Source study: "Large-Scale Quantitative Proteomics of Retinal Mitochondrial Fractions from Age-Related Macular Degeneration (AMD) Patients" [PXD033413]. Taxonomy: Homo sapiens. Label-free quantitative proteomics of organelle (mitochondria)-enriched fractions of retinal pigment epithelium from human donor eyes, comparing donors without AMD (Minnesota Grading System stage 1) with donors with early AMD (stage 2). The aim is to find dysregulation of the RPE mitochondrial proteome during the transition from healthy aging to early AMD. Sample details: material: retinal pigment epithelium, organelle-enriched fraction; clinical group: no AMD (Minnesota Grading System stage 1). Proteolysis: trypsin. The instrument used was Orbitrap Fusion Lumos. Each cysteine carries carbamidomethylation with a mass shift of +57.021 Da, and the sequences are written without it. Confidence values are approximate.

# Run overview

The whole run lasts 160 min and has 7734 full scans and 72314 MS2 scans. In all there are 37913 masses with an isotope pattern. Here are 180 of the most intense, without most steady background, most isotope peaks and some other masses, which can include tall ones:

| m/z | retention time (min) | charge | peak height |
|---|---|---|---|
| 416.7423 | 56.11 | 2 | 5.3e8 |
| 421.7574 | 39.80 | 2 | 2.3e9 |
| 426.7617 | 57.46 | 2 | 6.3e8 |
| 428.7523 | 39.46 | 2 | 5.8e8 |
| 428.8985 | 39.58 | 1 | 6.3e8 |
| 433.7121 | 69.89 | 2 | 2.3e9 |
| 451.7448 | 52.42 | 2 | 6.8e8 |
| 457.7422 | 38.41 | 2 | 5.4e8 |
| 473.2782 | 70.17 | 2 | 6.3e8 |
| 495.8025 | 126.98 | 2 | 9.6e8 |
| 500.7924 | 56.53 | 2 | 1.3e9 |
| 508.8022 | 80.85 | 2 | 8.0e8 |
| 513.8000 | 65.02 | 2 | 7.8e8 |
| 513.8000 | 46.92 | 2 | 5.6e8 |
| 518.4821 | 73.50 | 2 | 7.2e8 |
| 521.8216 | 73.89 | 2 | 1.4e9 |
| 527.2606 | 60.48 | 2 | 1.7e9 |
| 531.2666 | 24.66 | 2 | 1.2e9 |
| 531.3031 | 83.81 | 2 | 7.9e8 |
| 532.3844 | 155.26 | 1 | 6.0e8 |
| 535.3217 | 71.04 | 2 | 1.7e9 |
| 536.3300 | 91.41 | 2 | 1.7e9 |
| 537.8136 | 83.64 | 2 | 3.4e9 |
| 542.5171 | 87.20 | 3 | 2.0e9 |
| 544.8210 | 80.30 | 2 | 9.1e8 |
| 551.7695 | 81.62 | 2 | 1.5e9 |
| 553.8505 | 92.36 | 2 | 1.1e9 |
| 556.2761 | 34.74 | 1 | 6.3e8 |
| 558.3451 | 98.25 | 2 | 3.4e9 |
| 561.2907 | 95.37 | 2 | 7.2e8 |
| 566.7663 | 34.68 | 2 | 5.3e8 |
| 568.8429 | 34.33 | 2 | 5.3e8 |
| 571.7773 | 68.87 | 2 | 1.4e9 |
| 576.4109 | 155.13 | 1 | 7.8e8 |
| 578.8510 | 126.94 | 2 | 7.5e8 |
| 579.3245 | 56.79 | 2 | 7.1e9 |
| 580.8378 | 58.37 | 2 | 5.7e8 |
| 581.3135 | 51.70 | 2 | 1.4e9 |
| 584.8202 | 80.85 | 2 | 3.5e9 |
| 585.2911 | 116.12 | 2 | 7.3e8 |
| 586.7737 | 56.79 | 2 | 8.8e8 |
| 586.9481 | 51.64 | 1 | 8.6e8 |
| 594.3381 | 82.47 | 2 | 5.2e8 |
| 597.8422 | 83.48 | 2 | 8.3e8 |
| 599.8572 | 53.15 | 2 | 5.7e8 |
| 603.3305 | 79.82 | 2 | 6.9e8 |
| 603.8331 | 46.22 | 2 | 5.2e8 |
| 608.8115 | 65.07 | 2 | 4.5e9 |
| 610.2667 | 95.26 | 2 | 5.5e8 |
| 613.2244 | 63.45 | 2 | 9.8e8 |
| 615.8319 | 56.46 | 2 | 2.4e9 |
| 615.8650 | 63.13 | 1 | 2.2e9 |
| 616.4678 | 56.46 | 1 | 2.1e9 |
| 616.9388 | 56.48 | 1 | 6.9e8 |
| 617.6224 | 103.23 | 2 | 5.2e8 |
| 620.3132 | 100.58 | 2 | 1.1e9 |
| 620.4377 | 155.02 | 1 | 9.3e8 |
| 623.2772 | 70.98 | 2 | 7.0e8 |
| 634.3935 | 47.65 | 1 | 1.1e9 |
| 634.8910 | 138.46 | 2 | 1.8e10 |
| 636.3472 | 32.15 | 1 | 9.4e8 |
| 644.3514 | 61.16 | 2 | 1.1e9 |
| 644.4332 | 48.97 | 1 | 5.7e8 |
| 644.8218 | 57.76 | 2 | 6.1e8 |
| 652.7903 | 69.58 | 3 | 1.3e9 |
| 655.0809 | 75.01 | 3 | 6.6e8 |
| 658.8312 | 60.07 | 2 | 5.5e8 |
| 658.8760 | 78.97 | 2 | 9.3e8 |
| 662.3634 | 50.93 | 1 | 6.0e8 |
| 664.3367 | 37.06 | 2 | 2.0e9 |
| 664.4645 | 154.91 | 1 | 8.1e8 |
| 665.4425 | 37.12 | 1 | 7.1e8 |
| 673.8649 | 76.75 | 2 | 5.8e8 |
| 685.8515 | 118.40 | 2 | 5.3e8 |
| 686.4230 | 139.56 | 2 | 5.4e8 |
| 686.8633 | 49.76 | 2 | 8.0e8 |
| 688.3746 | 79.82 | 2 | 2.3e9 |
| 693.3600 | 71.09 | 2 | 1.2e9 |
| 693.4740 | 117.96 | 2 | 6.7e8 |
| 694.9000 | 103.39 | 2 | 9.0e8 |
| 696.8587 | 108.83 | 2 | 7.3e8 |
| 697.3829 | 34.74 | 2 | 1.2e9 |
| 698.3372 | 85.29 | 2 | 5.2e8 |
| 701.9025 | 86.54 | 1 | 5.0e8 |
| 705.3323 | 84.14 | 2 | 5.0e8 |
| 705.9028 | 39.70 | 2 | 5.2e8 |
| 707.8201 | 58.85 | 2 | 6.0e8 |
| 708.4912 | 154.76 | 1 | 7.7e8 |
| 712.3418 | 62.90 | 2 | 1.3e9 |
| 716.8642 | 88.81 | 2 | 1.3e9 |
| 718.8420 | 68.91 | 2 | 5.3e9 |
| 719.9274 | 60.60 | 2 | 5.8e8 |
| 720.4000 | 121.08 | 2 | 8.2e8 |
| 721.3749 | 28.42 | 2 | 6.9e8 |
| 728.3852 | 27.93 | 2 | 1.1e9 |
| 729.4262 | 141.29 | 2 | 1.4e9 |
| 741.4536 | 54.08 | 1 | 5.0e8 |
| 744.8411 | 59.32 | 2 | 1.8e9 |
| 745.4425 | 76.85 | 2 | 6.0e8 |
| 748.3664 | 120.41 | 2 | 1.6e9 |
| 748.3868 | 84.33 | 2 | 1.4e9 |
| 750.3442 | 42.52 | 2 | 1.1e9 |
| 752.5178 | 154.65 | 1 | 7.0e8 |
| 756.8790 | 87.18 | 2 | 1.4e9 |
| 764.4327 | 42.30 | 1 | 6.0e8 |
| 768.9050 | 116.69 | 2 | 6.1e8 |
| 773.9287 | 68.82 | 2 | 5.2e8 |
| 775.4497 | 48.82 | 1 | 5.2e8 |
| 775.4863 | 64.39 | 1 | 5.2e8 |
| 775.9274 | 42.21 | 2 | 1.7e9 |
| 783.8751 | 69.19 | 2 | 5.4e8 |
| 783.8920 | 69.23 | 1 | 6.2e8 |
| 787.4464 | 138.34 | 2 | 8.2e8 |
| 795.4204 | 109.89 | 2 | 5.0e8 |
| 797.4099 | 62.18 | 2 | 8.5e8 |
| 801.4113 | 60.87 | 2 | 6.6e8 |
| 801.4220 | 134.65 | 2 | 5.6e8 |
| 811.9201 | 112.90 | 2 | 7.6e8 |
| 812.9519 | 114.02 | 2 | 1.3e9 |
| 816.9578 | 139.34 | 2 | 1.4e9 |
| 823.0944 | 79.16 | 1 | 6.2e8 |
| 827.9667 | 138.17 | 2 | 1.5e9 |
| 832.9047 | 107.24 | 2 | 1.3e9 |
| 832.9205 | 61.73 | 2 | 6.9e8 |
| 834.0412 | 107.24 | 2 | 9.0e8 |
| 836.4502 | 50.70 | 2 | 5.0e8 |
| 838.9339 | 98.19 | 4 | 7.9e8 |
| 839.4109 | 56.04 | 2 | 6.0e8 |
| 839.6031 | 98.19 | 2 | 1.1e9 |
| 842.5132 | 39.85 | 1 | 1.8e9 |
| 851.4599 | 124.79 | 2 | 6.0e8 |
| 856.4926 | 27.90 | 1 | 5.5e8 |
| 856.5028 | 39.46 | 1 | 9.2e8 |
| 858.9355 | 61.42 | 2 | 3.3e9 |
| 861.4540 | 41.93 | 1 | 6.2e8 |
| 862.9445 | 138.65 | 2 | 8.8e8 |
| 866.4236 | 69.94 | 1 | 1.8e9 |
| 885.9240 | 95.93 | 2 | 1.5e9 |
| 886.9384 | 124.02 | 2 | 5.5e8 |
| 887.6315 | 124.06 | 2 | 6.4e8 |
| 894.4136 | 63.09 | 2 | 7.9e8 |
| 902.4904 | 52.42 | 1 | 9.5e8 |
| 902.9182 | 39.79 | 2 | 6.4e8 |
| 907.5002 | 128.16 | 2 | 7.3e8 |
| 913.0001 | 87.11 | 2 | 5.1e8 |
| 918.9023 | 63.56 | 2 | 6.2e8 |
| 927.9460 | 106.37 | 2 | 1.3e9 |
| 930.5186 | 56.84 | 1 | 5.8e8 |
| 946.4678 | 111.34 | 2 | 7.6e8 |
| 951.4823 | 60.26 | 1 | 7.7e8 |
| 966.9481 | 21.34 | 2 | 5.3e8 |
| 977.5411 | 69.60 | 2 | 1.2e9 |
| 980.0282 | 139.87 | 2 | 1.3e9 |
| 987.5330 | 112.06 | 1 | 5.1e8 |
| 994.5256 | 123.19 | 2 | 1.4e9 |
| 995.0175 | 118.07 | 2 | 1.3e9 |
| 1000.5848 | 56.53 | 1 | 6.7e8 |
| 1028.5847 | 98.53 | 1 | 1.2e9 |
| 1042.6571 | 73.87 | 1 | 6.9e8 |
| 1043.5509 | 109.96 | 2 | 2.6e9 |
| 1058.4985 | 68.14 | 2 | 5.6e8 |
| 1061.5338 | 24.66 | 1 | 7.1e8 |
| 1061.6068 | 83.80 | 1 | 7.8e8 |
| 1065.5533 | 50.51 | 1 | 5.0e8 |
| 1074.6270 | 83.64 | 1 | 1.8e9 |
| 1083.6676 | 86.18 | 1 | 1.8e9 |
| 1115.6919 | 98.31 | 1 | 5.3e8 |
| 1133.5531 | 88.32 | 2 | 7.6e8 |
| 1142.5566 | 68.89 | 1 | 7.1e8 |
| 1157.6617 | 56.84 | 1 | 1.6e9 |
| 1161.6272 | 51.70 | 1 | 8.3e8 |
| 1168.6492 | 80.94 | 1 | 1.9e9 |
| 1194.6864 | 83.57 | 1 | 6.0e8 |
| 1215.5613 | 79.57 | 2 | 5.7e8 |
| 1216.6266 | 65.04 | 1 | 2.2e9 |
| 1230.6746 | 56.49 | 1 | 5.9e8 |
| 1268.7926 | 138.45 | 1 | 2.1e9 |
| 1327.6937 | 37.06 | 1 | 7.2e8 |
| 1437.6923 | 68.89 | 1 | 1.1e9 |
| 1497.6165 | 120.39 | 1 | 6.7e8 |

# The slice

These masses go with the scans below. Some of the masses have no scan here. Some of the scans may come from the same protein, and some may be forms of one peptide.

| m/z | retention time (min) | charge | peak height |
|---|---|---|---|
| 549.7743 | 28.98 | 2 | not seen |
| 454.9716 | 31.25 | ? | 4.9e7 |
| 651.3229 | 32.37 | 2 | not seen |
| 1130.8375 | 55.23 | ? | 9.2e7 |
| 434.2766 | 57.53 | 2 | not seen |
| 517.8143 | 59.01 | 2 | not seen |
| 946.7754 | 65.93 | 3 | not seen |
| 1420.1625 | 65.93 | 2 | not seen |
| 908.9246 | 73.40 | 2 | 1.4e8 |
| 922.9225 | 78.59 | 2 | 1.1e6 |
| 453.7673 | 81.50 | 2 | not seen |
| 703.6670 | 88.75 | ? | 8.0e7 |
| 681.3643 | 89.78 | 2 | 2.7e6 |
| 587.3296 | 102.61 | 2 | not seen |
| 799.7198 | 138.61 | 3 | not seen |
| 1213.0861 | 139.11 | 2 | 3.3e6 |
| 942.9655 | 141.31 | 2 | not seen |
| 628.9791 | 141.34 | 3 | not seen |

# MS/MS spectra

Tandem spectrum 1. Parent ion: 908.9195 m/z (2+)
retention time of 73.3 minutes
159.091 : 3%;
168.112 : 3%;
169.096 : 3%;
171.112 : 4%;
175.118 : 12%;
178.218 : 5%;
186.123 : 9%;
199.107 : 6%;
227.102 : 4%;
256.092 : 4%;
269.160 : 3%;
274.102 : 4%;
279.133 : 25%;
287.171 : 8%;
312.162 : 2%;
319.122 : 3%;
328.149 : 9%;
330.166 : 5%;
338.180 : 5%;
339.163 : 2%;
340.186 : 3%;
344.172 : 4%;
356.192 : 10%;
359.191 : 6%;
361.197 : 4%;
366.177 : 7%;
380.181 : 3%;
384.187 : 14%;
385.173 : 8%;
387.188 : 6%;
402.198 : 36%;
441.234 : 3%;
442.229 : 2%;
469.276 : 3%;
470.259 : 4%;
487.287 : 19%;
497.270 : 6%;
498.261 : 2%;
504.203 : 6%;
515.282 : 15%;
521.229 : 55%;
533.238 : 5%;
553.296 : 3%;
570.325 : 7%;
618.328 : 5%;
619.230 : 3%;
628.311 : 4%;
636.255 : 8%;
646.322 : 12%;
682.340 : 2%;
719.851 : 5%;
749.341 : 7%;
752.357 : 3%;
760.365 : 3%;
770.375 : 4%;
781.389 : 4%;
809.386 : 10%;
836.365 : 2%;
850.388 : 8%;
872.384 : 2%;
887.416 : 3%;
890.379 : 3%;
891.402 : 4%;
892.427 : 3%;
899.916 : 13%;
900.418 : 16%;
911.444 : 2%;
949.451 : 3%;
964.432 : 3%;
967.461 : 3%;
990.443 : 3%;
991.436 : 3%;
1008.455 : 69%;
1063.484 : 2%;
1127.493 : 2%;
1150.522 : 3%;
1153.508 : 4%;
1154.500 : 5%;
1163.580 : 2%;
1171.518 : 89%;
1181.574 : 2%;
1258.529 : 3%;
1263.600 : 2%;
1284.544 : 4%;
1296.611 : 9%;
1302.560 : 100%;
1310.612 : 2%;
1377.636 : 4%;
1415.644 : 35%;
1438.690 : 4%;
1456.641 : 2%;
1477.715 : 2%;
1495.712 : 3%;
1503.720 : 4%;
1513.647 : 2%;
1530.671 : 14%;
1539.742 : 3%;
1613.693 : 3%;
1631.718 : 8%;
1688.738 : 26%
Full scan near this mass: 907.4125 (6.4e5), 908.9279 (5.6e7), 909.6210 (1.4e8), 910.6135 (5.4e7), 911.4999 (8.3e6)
Assignments:
- y1, 175.118
- y2, 361.197
- y3, 521.229
- y4, 636.255
- y5, 749.341
- y6, 850.388
- y8, 1008.455
- y9, 1171.518
- y10, 1302.560
- y11, 1415.644
- y12, 1530.671
- y13, 1631.718
- y14, 1688.738
- b2, 186.123
- b3, 287.171
- b4, 402.198
- b5, 515.282
- b6, 646.322
- b7, 809.386
- b9, 967.461
- b12, 1296.611
- b13, 1456.641
- y2-NH3, 344.172
- y3-NH3, 504.203
- y4-NH3, 619.230
- y7-NH3, 890.379
- y8-H2O, 990.443
- y8-NH3, 991.436
- y9-H2O, 1153.508
- y9-NH3, 1154.500
- y10-H2O, 1284.544
- y12-NH3, 1513.647
- y13-H2O, 1613.693
- y14-NH3 2+, 836.365
- b2-H2O, 168.112
- b2-NH3, 169.096
- b3-H2O, 269.160
- b4-H2O, 384.187
- b4-NH3, 385.173
- b5-H2O, 497.270
- b6-H2O, 628.311
- b8-H2O, 892.427
- b9-H2O, 949.451
- b11-H2O, 1163.580
- a5, 487.287
- a6, 618.328
- a7, 781.389
- precursor-H2O 2+, 899.916
- internal GTD-H2O, 256.092
- internal GTD, 274.102
- internal TDI, 330.166
- internal GTDI, 387.188
- immonium W, 159.091
- precursor-H2O 2+ M+1, 900.418
Best match: KGTDIMYTGTLDCWR [99%]

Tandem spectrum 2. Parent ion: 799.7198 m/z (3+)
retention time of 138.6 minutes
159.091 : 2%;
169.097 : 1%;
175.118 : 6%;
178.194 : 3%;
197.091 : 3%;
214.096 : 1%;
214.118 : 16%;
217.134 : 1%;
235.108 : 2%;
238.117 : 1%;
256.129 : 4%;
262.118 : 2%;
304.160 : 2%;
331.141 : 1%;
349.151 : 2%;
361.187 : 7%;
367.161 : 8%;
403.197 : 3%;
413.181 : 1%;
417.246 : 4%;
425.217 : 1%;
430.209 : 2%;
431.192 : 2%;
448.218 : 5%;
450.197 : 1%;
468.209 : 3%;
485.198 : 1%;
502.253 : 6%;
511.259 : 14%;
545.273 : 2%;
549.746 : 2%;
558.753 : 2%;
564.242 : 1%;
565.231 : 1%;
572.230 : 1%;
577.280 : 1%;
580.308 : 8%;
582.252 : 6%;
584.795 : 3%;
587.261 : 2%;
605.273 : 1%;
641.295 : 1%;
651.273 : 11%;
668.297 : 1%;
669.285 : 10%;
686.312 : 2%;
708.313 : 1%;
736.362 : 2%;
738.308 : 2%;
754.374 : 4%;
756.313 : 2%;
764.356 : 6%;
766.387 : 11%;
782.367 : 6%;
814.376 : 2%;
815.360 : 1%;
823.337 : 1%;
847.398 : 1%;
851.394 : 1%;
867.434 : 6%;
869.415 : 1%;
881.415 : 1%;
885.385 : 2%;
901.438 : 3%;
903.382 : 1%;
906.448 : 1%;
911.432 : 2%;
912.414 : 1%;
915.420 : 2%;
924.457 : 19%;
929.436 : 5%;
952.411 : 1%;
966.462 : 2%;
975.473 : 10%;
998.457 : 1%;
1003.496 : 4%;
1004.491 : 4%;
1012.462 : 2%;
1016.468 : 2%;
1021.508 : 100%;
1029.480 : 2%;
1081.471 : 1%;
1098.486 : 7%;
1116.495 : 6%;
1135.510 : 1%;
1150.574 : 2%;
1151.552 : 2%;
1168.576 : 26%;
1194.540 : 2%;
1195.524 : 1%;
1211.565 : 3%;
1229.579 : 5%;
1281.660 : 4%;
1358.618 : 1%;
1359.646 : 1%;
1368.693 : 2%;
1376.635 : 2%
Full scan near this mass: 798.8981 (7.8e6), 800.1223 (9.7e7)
Assignments:
- y1, 175.118
- y2, 304.160
- y3, 417.246
- y4, 580.308
- y5, 766.387
- y6, 867.434
- y7, 924.457
- y8, 1021.508
- y8 2+, 511.259
- y9, 1168.576
- y9 2+, 584.795
- y10, 1281.660
- y11, 1368.693
- y17 2+, 975.473
- b2, 214.118
- b3, 361.187
- b4, 448.218
- b5, 545.273
- b8, 814.376
- b9, 915.420
- b11, 1116.495
- b12, 1229.579
- b13, 1376.635
- y6-H2O 2+, 425.217
- y7-H2O, 906.448
- y8-H2O, 1003.496
- y8-NH3, 1004.491
- y8-H2O 2+, 502.253
- y9-H2O, 1150.574
- y9-NH3, 1151.552
- y15-H2O 2+, 869.415
- y17-H2O 2+, 966.462
- b2-NH3, 197.091
- b4-H2O, 430.209
- b4-NH3, 431.192
- b11-H2O, 1098.486
- b12-H2O, 1211.565
- internal FS, 235.108
- internal PGT-H2O, 238.117
- internal PGT, 256.129
- internal NF, 262.118
- internal NFS-H2O, 331.141
- internal NFS, 349.151
- internal PPGD, 367.161
- internal FPGT, 403.197
- internal PPGDT, 468.209
- internal PGDTN, 485.198
- internal PGDTNS, 572.230
- internal PPGDTN, 582.252
- internal PGTWY, 605.273
- immonium W, 159.091
Best match: VNFSPPGDTNSLFPGTWYLER [99%]

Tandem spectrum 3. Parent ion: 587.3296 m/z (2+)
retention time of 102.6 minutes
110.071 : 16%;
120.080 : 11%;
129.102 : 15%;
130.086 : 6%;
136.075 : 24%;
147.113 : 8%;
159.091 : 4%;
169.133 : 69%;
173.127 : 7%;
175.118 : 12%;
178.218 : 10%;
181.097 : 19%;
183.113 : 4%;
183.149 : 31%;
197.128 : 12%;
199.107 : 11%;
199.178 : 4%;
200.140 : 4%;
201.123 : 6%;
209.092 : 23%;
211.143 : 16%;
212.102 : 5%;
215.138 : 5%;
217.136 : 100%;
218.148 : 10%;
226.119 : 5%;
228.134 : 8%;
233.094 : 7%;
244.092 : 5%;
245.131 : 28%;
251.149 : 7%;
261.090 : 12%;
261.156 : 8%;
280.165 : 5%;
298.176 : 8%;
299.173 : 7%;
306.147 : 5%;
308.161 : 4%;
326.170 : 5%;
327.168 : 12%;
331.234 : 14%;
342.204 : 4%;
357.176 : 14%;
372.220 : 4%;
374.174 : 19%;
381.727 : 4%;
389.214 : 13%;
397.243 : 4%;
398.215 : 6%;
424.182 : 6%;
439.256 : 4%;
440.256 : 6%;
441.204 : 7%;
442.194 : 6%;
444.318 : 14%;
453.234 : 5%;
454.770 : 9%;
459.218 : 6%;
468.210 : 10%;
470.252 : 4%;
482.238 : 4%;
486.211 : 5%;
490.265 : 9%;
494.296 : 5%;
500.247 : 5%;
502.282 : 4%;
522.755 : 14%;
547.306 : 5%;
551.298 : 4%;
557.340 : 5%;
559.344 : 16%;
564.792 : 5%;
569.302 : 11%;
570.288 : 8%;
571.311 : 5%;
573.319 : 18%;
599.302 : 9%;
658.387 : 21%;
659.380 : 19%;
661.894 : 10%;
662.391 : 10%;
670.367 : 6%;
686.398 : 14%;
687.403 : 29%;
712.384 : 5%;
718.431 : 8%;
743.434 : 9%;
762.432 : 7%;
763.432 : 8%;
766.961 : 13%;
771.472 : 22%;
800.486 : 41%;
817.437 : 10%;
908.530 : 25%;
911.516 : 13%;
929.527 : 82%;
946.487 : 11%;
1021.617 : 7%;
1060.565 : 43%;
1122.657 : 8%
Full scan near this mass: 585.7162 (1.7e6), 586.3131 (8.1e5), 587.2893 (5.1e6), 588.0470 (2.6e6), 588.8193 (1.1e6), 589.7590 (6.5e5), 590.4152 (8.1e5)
Assignments:
- y1, 147.113
- y2, 218.148
- y3, 331.234
- y4, 444.318
- y5, 559.344
- y6, 687.403
- y7, 800.486
- y8, 929.527
- y9, 1060.565
- b2, 245.131
- b3, 374.174
- y1-H2O, 129.102
- y1-NH3, 130.086
- y2-H2O, 200.140
- y2-NH3, 201.123
- y8-H2O, 911.516
- a2, 217.136
- internal DIL, 342.204
- internal LQD, 357.176
Best match: IMELQDILAK [99%]
Probable second peptide in the scan: EPPLSLTIHLTSPVVR (3+), giving y1 175.118, y5 557.340, y6 658.387, y7 771.472, y8 908.530, y9 1021.617, y10 1122.657

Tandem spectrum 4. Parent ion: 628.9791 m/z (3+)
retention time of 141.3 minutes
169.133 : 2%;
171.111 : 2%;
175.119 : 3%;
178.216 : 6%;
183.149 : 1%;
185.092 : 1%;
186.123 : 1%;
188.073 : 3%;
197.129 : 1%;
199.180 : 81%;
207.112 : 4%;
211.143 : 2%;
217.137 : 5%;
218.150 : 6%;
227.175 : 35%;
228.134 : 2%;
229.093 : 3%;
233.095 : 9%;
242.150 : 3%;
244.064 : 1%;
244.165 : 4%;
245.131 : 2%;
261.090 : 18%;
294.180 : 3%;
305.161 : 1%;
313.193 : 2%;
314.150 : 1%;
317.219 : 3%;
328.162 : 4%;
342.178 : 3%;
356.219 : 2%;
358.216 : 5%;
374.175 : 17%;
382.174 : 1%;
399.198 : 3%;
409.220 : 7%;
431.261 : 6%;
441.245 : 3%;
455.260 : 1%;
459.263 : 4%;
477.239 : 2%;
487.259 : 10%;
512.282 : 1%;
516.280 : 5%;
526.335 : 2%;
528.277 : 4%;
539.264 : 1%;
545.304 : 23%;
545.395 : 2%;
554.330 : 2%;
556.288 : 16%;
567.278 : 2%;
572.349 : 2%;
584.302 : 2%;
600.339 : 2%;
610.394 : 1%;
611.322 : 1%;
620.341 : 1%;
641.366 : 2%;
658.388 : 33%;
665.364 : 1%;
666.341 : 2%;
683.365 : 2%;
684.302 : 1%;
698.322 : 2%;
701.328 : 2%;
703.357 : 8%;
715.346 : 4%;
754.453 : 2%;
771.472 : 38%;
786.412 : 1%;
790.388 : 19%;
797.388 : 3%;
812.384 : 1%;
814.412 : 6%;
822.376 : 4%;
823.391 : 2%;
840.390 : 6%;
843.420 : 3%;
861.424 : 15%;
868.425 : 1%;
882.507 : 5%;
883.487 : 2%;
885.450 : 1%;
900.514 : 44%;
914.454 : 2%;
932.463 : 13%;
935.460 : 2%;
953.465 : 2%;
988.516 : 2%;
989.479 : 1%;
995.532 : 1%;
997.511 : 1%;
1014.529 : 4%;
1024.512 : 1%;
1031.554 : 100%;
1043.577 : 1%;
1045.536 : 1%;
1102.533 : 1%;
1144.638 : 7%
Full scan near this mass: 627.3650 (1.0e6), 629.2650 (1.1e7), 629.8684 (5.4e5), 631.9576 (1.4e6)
Assignments:
- y1, 175.119
- y3, 409.220
- y4, 556.288
- y5, 703.357
- y6, 790.388
- y7, 861.424
- y8, 932.463
- b2, 171.111
- b3, 242.150
- b9, 840.390
- b10, 953.465
- b11, 1024.512
- y2-NH3, 305.161
- y4-NH3, 539.264
- y7-H2O, 843.420
- y8-H2O, 914.454
- b9-H2O, 822.376
- b10-H2O, 935.460
Best match: IGAFSYGSGLAASFFSFR [99%]

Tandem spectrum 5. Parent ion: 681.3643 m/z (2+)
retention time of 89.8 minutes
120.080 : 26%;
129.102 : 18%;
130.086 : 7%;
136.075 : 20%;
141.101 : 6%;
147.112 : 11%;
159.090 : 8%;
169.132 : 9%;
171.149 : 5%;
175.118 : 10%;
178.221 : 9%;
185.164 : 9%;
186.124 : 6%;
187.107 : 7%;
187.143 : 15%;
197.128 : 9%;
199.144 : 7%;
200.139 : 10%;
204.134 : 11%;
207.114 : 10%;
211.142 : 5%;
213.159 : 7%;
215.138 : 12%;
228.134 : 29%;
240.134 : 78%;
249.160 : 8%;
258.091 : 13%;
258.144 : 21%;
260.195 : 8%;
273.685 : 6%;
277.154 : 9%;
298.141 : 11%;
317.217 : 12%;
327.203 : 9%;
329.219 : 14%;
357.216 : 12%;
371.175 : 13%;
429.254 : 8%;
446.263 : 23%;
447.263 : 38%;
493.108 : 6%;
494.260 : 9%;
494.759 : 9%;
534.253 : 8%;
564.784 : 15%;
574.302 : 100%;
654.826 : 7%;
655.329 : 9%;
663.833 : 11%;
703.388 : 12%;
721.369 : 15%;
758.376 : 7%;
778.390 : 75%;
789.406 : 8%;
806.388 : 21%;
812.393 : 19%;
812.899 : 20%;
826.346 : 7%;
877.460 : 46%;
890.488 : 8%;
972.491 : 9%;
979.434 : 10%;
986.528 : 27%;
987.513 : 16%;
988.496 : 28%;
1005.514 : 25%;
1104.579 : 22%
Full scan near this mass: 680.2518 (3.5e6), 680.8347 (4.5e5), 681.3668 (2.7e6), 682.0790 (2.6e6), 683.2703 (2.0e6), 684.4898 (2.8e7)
Assignments:
- y1, 147.112
- y2, 204.134
- y3, 317.217
- y5, 574.302
- y6, 721.369
- y7, 778.390
- y8, 877.460
- y9, 1005.514
- y10, 1104.579
- b3, 258.144
- b4, 357.216
- y1-H2O, 129.102
- y1-NH3, 130.086
- y2-H2O, 186.124
- y2-NH3, 187.107
- y9-NH3, 988.496
- b3-H2O, 240.134
- a4, 329.219
- internal VV-CO, 171.149
- internal VV, 199.144
- internal VQ-CO, 200.139
- internal VQ, 228.134
- internal PC, 258.091
- internal VVQ, 327.203
- internal PCL, 371.175
- immonium F, 120.080
Best match: ASVVQVGFPCLGK [99%]

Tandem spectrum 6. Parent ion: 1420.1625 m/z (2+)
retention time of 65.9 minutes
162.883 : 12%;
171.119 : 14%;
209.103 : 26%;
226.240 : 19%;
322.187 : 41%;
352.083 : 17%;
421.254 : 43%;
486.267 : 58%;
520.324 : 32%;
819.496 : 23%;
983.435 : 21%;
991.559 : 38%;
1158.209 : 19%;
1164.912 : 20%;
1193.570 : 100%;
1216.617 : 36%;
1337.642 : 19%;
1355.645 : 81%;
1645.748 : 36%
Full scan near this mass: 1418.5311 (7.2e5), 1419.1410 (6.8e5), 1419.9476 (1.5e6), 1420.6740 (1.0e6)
Assignments:
- y4, 486.267
- y8, 983.435
- y10, 1193.570
- b2, 209.103
- b3, 322.187
- b4, 421.254
- b5, 520.324
- b14, 1645.748
Best match: HAIVVCQETDDTYIPLNHMDPNQK picked at isotope +1 [90%]

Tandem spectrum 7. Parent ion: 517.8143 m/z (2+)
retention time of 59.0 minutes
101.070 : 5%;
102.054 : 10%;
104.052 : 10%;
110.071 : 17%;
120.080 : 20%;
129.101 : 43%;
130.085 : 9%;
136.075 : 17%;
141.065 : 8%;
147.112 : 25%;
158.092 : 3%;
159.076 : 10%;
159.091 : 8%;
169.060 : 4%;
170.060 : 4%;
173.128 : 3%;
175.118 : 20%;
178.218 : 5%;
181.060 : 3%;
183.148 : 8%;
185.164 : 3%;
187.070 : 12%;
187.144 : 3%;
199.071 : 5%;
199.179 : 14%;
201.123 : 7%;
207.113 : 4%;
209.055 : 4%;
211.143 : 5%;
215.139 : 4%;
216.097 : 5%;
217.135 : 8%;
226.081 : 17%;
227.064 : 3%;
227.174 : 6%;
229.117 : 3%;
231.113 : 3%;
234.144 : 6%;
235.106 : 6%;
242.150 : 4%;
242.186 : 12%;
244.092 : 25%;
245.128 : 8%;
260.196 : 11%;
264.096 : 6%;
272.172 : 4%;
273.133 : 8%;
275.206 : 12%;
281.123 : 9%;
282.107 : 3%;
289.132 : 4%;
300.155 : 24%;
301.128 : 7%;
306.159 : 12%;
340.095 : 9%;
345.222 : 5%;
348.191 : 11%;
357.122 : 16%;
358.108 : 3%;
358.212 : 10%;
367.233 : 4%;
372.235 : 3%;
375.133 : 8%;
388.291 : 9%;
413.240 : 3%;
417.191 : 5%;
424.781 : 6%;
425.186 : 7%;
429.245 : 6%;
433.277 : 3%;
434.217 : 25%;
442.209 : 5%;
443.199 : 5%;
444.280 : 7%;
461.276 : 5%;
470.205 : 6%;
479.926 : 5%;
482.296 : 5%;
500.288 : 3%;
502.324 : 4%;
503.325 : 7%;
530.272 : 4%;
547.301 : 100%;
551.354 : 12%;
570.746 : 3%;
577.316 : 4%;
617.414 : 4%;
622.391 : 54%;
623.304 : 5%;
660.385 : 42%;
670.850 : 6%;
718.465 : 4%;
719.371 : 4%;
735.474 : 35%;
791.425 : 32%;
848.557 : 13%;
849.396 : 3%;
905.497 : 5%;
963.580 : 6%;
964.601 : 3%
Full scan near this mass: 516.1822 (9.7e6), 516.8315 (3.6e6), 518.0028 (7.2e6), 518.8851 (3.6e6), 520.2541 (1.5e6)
Assignments:
- y1, 147.112
- y2, 275.206
- y3, 388.291
- y4, 551.354
- y5, 622.391
- y6, 735.474
- y7, 848.557
- y7 2+, 424.781
- y8, 963.580
- y8 2+, 482.296
- b2, 187.070
- b3, 300.155
- b4, 413.240
- y1-H2O, 129.101
- y1-NH3, 130.085
- b2-H2O, 169.060
- a2, 159.076
- internal IAY, 348.191
- internal LIAY, 461.276
- immonium Y, 136.075
Best match: ADLIAYLKK [99%]

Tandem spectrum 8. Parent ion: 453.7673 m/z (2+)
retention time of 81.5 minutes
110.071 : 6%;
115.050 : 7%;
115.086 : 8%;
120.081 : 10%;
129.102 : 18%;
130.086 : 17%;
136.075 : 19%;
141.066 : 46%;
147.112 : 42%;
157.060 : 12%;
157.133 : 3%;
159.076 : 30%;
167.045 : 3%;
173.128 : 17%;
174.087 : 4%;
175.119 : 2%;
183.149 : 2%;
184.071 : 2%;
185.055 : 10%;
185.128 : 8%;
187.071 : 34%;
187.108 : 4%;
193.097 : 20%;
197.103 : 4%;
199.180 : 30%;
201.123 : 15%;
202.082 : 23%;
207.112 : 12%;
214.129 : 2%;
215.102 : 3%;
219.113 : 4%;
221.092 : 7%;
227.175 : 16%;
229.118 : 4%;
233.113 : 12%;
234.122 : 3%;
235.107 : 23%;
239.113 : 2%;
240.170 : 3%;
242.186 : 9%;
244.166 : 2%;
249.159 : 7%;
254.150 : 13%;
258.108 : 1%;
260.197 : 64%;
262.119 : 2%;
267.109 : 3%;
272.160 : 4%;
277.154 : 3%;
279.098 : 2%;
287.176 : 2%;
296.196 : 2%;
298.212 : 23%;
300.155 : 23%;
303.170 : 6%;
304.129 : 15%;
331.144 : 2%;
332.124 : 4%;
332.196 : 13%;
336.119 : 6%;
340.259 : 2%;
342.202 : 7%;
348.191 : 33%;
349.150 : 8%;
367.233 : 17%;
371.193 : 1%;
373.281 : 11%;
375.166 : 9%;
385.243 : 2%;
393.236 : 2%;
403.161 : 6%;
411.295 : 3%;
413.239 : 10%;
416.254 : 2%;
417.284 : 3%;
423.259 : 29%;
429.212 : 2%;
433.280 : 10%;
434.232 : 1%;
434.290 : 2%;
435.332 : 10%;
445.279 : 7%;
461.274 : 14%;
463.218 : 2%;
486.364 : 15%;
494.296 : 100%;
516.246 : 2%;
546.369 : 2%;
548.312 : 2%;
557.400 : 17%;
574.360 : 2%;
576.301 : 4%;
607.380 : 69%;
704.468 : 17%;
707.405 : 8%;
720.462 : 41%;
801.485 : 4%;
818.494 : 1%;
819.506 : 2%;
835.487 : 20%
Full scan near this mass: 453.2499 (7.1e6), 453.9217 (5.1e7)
Compared with scan 7, the neutral mass is about 128.09 Da lighter. The peaks in common include that scan's b2, b3, b4 and y1. Moved by the same mass: scan 7's y3 to 260.197 (y2 here), y4 to 423.259 (y3 here), y5 to 494.296 (y4 here), y6 to 607.380 (y5 here), y7 to 720.462 (y6 here).
Assignments:
- y1, 147.112
- y2, 260.197
- y3, 423.259
- y4, 494.296
- y5, 607.380
- y6, 720.462
- y7, 835.487
- b2, 187.071
- b3, 300.155
- b4, 413.239
- y1-H2O, 129.102
- y1-NH3, 130.086
- y2-H2O, 242.186
- a2, 159.076
- a3, 272.160
- a4, 385.243
- internal IA-CO, 157.133
- internal IA, 185.128
- internal LI-CO, 199.180
- internal DL-CO, 201.123
- internal AY-CO, 207.112
- internal LI, 227.175
- internal DL, 229.118
- internal AY, 235.107
- internal YL-CO, 249.159
- internal YL, 277.154
- internal LIA, 298.212
- internal DLI, 342.202
- internal IAY, 348.191
- internal LIAY, 461.274
- immonium Y, 136.075
Best match: ADLIAYLK [99%]
Probable second peptide in the scan: SNFALLLK (2+), giving b2 202.082, b3 349.150, y3 373.281, y4 486.364, y5 557.400, y6 704.468

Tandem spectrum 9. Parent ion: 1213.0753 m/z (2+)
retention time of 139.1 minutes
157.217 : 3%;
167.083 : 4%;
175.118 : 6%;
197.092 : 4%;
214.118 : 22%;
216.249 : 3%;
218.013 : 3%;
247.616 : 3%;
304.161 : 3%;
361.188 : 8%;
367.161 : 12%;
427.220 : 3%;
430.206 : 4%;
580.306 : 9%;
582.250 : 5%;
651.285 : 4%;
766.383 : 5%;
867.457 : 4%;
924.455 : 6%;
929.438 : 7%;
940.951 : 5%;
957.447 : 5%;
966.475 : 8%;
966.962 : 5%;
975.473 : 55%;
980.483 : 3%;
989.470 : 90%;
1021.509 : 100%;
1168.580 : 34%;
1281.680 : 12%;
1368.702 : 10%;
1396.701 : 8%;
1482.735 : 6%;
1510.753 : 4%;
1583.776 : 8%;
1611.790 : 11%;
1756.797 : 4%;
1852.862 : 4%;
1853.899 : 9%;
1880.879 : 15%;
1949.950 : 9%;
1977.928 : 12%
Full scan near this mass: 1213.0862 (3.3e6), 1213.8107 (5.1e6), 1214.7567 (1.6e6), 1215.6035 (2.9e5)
Relative to scan 2, the neutral mass is about 28.00 Da heavier. The peaks in common include scan 2's y1, y2, y4, y5, y7, y8, y9 and y11. Shifted by that mass, divided by the ion's charge: that scan's y17 2+ to 989.470.
Assignments:
- y1, 175.118
- y2, 304.161
- y4, 580.306
- y5, 766.383
- y7, 924.455
- y8, 1021.509
- y9, 1168.580
- y11, 1368.702
- y12, 1482.735
- y13, 1611.790
- y16, 1880.879
- y16 2+, 940.951
- y17, 1977.928
- y17 2+, 989.470
- b2, 214.118
- b3, 361.188
- b2-NH3, 197.092
- b4-H2O, 430.206
- internal PPGD, 367.161
Best match: VNFSPPGDT[+27.9949]NSLFPGTWYLER [60%]; VNFSPPGDTNS[+27.9949]LFPGTWYLER [25%]

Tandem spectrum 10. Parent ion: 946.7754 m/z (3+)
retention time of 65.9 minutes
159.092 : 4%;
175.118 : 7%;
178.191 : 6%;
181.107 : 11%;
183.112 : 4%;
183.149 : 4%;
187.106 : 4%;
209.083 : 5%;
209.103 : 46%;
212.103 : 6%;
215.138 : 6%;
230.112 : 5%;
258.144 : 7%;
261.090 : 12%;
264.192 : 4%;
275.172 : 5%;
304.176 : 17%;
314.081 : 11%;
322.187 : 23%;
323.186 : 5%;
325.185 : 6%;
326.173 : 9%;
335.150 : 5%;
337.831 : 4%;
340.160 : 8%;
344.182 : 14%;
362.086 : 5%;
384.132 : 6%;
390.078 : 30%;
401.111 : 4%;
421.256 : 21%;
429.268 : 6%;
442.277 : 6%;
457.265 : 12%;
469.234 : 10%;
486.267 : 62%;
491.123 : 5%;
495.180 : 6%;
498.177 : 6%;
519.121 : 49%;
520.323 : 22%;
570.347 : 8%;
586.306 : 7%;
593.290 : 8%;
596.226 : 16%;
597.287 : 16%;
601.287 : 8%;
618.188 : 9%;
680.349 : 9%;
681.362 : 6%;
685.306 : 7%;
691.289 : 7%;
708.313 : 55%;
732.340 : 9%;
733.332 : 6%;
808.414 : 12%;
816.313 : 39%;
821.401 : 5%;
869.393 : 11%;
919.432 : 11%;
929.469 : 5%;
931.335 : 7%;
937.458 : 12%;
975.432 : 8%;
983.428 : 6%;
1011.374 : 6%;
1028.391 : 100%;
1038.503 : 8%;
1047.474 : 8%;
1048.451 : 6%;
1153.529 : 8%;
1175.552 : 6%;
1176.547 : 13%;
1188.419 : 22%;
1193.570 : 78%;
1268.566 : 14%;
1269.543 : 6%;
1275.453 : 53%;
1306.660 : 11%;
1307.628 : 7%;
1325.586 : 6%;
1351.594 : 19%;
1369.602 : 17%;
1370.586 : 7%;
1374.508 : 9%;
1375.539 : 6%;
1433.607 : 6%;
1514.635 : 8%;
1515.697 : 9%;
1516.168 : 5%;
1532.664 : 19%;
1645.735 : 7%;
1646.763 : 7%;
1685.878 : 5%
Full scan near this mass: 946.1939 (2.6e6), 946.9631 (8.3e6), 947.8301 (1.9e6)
Assignments:
- y2, 275.172
- y4, 486.267
- y5, 601.287
- y6, 732.340
- y7, 869.393
- y8, 983.428
- y10, 1193.570
- y10 2+, 597.287
- y11, 1306.660
- b2, 209.103
- b3, 322.187
- b4, 421.256
- b5, 520.323
- b6, 680.349
- b7, 808.414
- b8, 937.458
- b8 2+, 469.234
- b9, 1038.503
- b10, 1153.529
- b11, 1268.566
- b12, 1369.602
- b12 2+, 685.306
- b13, 1532.664
- b14, 1645.735
- y2-NH3, 258.144
- y10-H2O, 1175.552
- y10-NH3, 1176.547
- b3-H2O, 304.176
- b8-H2O, 919.432
- b12-H2O, 1351.594
- b13-H2O, 1514.635
- a2, 181.107
- internal PN, 212.103
- internal PLN, 325.185
- internal PNQ, 340.160
- internal HMD, 384.132
- internal NHMD, 498.177
- internal PLNHM, 593.290
- internal PLNHMD, 708.313
Best match: HAIVVCQETDDTYIPLNHMDPNQK [99%]

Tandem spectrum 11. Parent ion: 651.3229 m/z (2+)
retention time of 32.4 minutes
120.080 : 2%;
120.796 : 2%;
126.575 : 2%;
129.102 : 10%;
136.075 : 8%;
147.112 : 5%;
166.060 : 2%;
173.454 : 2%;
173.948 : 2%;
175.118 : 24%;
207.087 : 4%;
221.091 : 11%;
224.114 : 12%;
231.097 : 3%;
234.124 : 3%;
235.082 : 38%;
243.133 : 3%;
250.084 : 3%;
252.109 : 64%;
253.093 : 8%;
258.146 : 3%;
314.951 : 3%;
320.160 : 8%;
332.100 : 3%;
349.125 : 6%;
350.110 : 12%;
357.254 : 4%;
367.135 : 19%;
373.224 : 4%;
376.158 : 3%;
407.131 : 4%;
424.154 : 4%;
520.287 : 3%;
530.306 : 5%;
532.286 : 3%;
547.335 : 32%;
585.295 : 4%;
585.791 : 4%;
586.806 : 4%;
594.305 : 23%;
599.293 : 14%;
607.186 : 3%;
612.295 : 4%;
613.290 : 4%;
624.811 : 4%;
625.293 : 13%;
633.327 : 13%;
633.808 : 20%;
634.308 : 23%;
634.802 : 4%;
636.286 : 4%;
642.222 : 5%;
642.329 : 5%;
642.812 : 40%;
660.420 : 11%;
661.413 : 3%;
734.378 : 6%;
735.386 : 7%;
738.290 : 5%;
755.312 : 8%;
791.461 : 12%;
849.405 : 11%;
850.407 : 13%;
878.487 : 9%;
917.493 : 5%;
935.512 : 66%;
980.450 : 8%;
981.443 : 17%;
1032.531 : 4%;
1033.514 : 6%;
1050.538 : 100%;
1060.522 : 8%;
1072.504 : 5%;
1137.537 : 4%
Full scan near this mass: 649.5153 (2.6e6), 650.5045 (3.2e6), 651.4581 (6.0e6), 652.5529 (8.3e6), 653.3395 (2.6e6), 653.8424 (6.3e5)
Assignments:
- y1, 175.118
- y4, 547.335
- y5, 660.420
- y6, 791.461
- y7, 878.487
- y8, 935.512
- y9, 1050.538
- y10 2+, 594.305
- b2, 252.109
- b3, 367.135
- b4, 424.154
- b6, 642.222
- b7, 755.312
- y4-NH3, 530.306
- y8-H2O, 917.493
- y9-H2O, 1032.531
- y9-NH3, 1033.514
- y10-H2O 2+, 585.295
- y10-NH3 2+, 585.791
- b2-NH3, 235.082
- b3-H2O, 349.125
- b3-NH3, 350.110
- b4-NH3, 407.131
- b7-NH3, 738.290
- a2, 224.114
- precursor-NH3 2+, 642.812
- internal HN[+0.9840], 253.093
- internal PFK, 373.224
- immonium F, 120.080
Best match: NHN[+0.9840]GSMLPFKR [99%]

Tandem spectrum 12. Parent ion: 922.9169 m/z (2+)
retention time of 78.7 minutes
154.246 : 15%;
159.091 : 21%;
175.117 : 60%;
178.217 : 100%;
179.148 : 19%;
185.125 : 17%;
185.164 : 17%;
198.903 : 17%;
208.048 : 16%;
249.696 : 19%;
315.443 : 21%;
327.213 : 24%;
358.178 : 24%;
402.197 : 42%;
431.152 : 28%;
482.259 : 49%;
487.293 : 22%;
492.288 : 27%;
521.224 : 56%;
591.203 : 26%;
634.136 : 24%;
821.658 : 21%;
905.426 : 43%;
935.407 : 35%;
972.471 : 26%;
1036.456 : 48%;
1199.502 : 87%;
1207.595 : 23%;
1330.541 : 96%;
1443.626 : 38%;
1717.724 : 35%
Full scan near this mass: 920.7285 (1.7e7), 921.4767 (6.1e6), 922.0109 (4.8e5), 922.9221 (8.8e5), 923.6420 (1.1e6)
Compared with scan 1, the neutral mass is about 27.99 Da heavier. Recurring here: that scan's b4, y1 and y3. Shifted by that mass: that scan's y8 to 1036.456, y9 to 1199.502, y10 to 1330.541, y11 to 1443.626.
Assignments:
- y1, 175.117
- y3, 521.224
- y7, 935.407
- y8, 1036.456
- y9, 1199.502
- y10, 1330.541
- y11, 1443.626
- b4, 402.197
- immonium W, 159.091
Best match: KGTDIMYTGT[+27.9949]LDCWR [80%]

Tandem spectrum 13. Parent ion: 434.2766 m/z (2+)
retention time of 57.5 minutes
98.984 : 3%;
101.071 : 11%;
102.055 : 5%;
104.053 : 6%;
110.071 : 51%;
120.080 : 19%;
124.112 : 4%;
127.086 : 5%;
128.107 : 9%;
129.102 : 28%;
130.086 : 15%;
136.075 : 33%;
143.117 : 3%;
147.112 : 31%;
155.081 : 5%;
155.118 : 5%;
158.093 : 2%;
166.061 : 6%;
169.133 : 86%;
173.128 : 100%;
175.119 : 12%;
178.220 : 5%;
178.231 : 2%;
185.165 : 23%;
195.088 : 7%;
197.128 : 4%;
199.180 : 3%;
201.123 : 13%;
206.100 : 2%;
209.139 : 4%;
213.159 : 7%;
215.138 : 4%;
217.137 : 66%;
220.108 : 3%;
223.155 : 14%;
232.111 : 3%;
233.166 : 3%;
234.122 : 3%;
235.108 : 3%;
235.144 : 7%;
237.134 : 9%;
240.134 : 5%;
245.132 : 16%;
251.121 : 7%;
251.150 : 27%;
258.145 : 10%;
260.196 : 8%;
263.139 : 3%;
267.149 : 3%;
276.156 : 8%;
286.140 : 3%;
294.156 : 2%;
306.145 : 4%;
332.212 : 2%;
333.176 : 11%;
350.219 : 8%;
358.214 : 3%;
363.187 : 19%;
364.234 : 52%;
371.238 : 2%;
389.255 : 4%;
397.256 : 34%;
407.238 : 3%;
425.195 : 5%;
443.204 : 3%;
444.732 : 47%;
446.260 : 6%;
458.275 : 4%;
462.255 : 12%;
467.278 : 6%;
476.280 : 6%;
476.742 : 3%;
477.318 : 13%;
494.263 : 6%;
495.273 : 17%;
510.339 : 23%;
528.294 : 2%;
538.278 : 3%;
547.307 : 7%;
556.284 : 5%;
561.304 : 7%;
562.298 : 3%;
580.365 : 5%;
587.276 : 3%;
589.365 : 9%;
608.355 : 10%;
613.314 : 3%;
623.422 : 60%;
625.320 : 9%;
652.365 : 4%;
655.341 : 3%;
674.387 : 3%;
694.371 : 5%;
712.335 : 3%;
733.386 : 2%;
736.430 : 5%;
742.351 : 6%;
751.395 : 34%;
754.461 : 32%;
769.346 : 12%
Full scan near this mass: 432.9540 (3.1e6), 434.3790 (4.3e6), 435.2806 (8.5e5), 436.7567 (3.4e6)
Assignments:
- y1, 147.112
- y2, 260.196
- y3, 397.256
- y4, 510.339
- y5, 623.422
- y6, 754.461
- b2, 245.132
- b3, 358.214
- b5, 608.355
- y1-H2O, 129.102
- y1-NH3, 130.086
- a2, 217.137
- a5, 580.365
- internal LLH, 364.234
- internal LLHI, 477.318
- internal MLLH, 495.273
- immonium M, 104.053
- immonium H, 110.071
Best match: LMLLHIK [99%]
Probable second peptide in the scan: TVIVHGFTLGEK (3+), giving b2 201.123, y2 276.156, y3 333.176, y4 446.260, y5 547.307, y6 694.371, y7 751.395

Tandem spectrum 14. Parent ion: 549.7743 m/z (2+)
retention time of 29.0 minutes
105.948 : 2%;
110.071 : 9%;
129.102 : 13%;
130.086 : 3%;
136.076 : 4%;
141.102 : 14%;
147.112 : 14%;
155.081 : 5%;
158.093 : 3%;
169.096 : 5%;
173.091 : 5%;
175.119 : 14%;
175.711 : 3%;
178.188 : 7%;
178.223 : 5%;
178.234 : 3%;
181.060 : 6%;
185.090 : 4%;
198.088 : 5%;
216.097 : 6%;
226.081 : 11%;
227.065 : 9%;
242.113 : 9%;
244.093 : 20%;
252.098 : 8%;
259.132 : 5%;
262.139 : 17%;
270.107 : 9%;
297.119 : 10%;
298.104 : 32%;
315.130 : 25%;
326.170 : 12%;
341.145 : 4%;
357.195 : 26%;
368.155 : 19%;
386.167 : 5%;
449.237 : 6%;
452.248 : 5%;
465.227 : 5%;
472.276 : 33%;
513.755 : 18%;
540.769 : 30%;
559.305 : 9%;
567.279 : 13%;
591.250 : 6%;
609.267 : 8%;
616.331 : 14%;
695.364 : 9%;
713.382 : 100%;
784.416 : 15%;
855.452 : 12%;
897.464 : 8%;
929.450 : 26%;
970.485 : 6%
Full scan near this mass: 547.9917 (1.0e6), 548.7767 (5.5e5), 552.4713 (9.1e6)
Assignments:
- y1, 147.112
- y2, 262.139
- y4, 472.276
- y5, 559.305
- y6, 616.331
- y7, 713.382
- y7 2+, 357.195
- y8, 784.416
- y9, 855.452
- y10, 970.485
- b2, 244.093
- b3, 315.130
- b4, 386.167
- y1-H2O, 129.102
- y1-NH3, 130.086
- b2-H2O, 226.081
- b2-NH3, 227.065
- b3-H2O, 297.119
- b3-NH3, 298.104
- b4-H2O, 368.155
- b7-H2O, 609.267
- a2, 216.097
- precursor-H2O 2+, 540.769
- internal AP-CO, 141.102
- internal PG, 155.081
- internal AP, 169.096
- internal SP, 185.090
- internal PGS, 242.113
- internal PLD, 326.170
- internal PGSPL, 452.248
- internal PGSPLD, 567.279
Best match: QDAAPGSPLDK [99%]

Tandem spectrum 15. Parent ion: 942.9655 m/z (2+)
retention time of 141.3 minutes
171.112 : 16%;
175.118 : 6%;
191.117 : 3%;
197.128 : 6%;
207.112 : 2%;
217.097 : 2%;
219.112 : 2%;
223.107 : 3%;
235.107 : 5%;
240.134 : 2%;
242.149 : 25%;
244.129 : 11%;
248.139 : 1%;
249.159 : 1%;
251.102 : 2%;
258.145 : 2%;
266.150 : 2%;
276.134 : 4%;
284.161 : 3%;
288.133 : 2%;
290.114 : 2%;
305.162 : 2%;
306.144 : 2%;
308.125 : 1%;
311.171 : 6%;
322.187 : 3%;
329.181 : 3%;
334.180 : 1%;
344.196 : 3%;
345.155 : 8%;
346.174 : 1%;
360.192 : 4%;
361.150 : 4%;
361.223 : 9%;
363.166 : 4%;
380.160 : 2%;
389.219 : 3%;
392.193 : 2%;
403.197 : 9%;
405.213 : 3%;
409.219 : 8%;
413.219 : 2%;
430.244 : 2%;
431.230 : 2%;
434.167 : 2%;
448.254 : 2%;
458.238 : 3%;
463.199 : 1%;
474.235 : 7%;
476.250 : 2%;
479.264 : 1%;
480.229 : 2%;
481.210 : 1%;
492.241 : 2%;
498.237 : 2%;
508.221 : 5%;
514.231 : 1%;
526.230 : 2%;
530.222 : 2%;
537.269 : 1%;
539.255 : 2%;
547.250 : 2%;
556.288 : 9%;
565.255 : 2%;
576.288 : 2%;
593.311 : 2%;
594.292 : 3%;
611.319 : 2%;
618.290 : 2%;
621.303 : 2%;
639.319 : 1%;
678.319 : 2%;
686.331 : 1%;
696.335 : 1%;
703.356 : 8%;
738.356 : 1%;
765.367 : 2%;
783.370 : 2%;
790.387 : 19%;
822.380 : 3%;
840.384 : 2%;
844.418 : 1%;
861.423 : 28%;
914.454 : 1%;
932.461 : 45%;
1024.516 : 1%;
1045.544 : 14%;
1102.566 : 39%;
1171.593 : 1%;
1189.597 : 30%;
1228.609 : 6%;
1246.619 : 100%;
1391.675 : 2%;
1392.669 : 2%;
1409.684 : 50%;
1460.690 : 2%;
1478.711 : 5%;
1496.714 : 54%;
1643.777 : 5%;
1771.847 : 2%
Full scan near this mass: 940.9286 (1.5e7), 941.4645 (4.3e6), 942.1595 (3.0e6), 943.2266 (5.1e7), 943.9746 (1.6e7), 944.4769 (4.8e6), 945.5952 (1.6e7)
The same neutral mass as scan 4, in a different charge state and at about the same time. Shared peaks include scan 4's b11, y1, y3, y4, y5, y6, y7 and y8.
Assignments:
- y1, 175.118
- y2, 322.187
- y3, 409.219
- y4, 556.288
- y5, 703.356
- y6, 790.387
- y7, 861.423
- y8, 932.461
- y9, 1045.544
- y10, 1102.566
- y11, 1189.597
- y12, 1246.619
- y13, 1409.684
- y14, 1496.714
- y15, 1643.777
- y17, 1771.847
- b2, 171.112
- b3, 242.149
- b4, 389.219
- b5, 476.250
- b6, 639.319
- b7, 696.335
- b8, 783.370
- b9, 840.384
- b11, 1024.516
- y2-NH3, 305.162
- y3-NH3, 392.193
- y4-NH3, 539.255
- y5-NH3, 686.331
- y8-H2O, 914.454
- y11-H2O, 1171.593
- y12-H2O, 1228.609
- y13-H2O, 1391.675
- y14-H2O, 1478.711
- b5-H2O, 458.238
- b6-H2O, 621.303
- b7-H2O, 678.319
- b9-H2O, 822.380
- a4, 361.223
- a5, 448.254
- a6, 611.319
- internal AF-CO, 191.117
- internal FS-CO, 207.112
- internal FS-H2O, 217.097
- internal AF, 219.112
- internal SY-CO, 223.107
- internal FS, 235.107
- internal SGL-H2O, 240.134
- internal SY, 251.102
- internal SGL, 258.145
- internal GAF, 276.134
- internal AFS-H2O, 288.133
- internal SYG-H2O, 290.114
- internal AFS, 306.144
- internal SYG, 308.125
- internal SGLA, 329.181
- internal GAFS, 363.166
- y13-H2O M+1, 1392.669
Best match: IGAFSYGSGLAASFFSFR [99%]

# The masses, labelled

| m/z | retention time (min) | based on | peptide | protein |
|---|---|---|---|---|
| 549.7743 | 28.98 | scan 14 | QDAAPGSPLDK | HMGCS2 |
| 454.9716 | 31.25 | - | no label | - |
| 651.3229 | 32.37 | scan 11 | NHN[+0.9840]GSMLPFKR | AGPAT1 |
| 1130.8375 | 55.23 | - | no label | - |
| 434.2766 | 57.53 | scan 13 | LMLLHIK | AGPAT1 |
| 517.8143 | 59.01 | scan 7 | ADLIAYLKK | CYCS |
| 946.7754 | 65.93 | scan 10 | HAIVVCQETDDTYIPLNHMDPNQK | DHTKD1 |
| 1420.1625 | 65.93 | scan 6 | HAIVVCQETDDTYIPLNHMDPNQK picked at isotope +1 | DHTKD1 |
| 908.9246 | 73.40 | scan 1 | KGTDIMYTGTLDCWR | SLC25A5 |
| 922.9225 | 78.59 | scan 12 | KGTDIMYTGT[+27.9949]LDCWR (uncertain) | SLC25A5, if the peptide is right |
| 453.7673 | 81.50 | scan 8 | ADLIAYLK | CYCS |
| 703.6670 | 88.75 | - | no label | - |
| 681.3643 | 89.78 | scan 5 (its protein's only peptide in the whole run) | ASVVQVGFPCLGK | WIF1 (rests on one peptide) |
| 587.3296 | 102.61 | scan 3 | IMELQDILAK | NELL2 |
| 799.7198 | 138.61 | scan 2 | VNFSPPGDTNSLFPGTWYLER | HMGCS2 |
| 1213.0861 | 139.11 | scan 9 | VNFSPPGDT[+27.9949]NSLFPGTWYLER (site uncertain) | HMGCS2 |
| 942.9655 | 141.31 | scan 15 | IGAFSYGSGLAASFFSFR | HMGCS2 |
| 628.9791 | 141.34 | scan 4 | IGAFSYGSGLAASFFSFR | HMGCS2 |

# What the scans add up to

- Scans 2, 4, 9, 14 and 15: 3 peptides of Hydroxymethylglutaryl-CoA synthase, mitochondrial (HMGCS2, P54868). These scans cover residues 407-424, 427-437 and 474-494 of its 508 residues.
- Scans 7 and 8: 2 peptides of Cytochrome c (CYCS, P99999). These scans cover residues 93-101 of its 105 residues.
- Scans 11 and 13: 2 peptides of 1-acyl-sn-glycerol-3-phosphate acyltransferase alpha (AGPAT1, Q99943). These scans cover residues 71-77 and 182-192 of its 283 residues.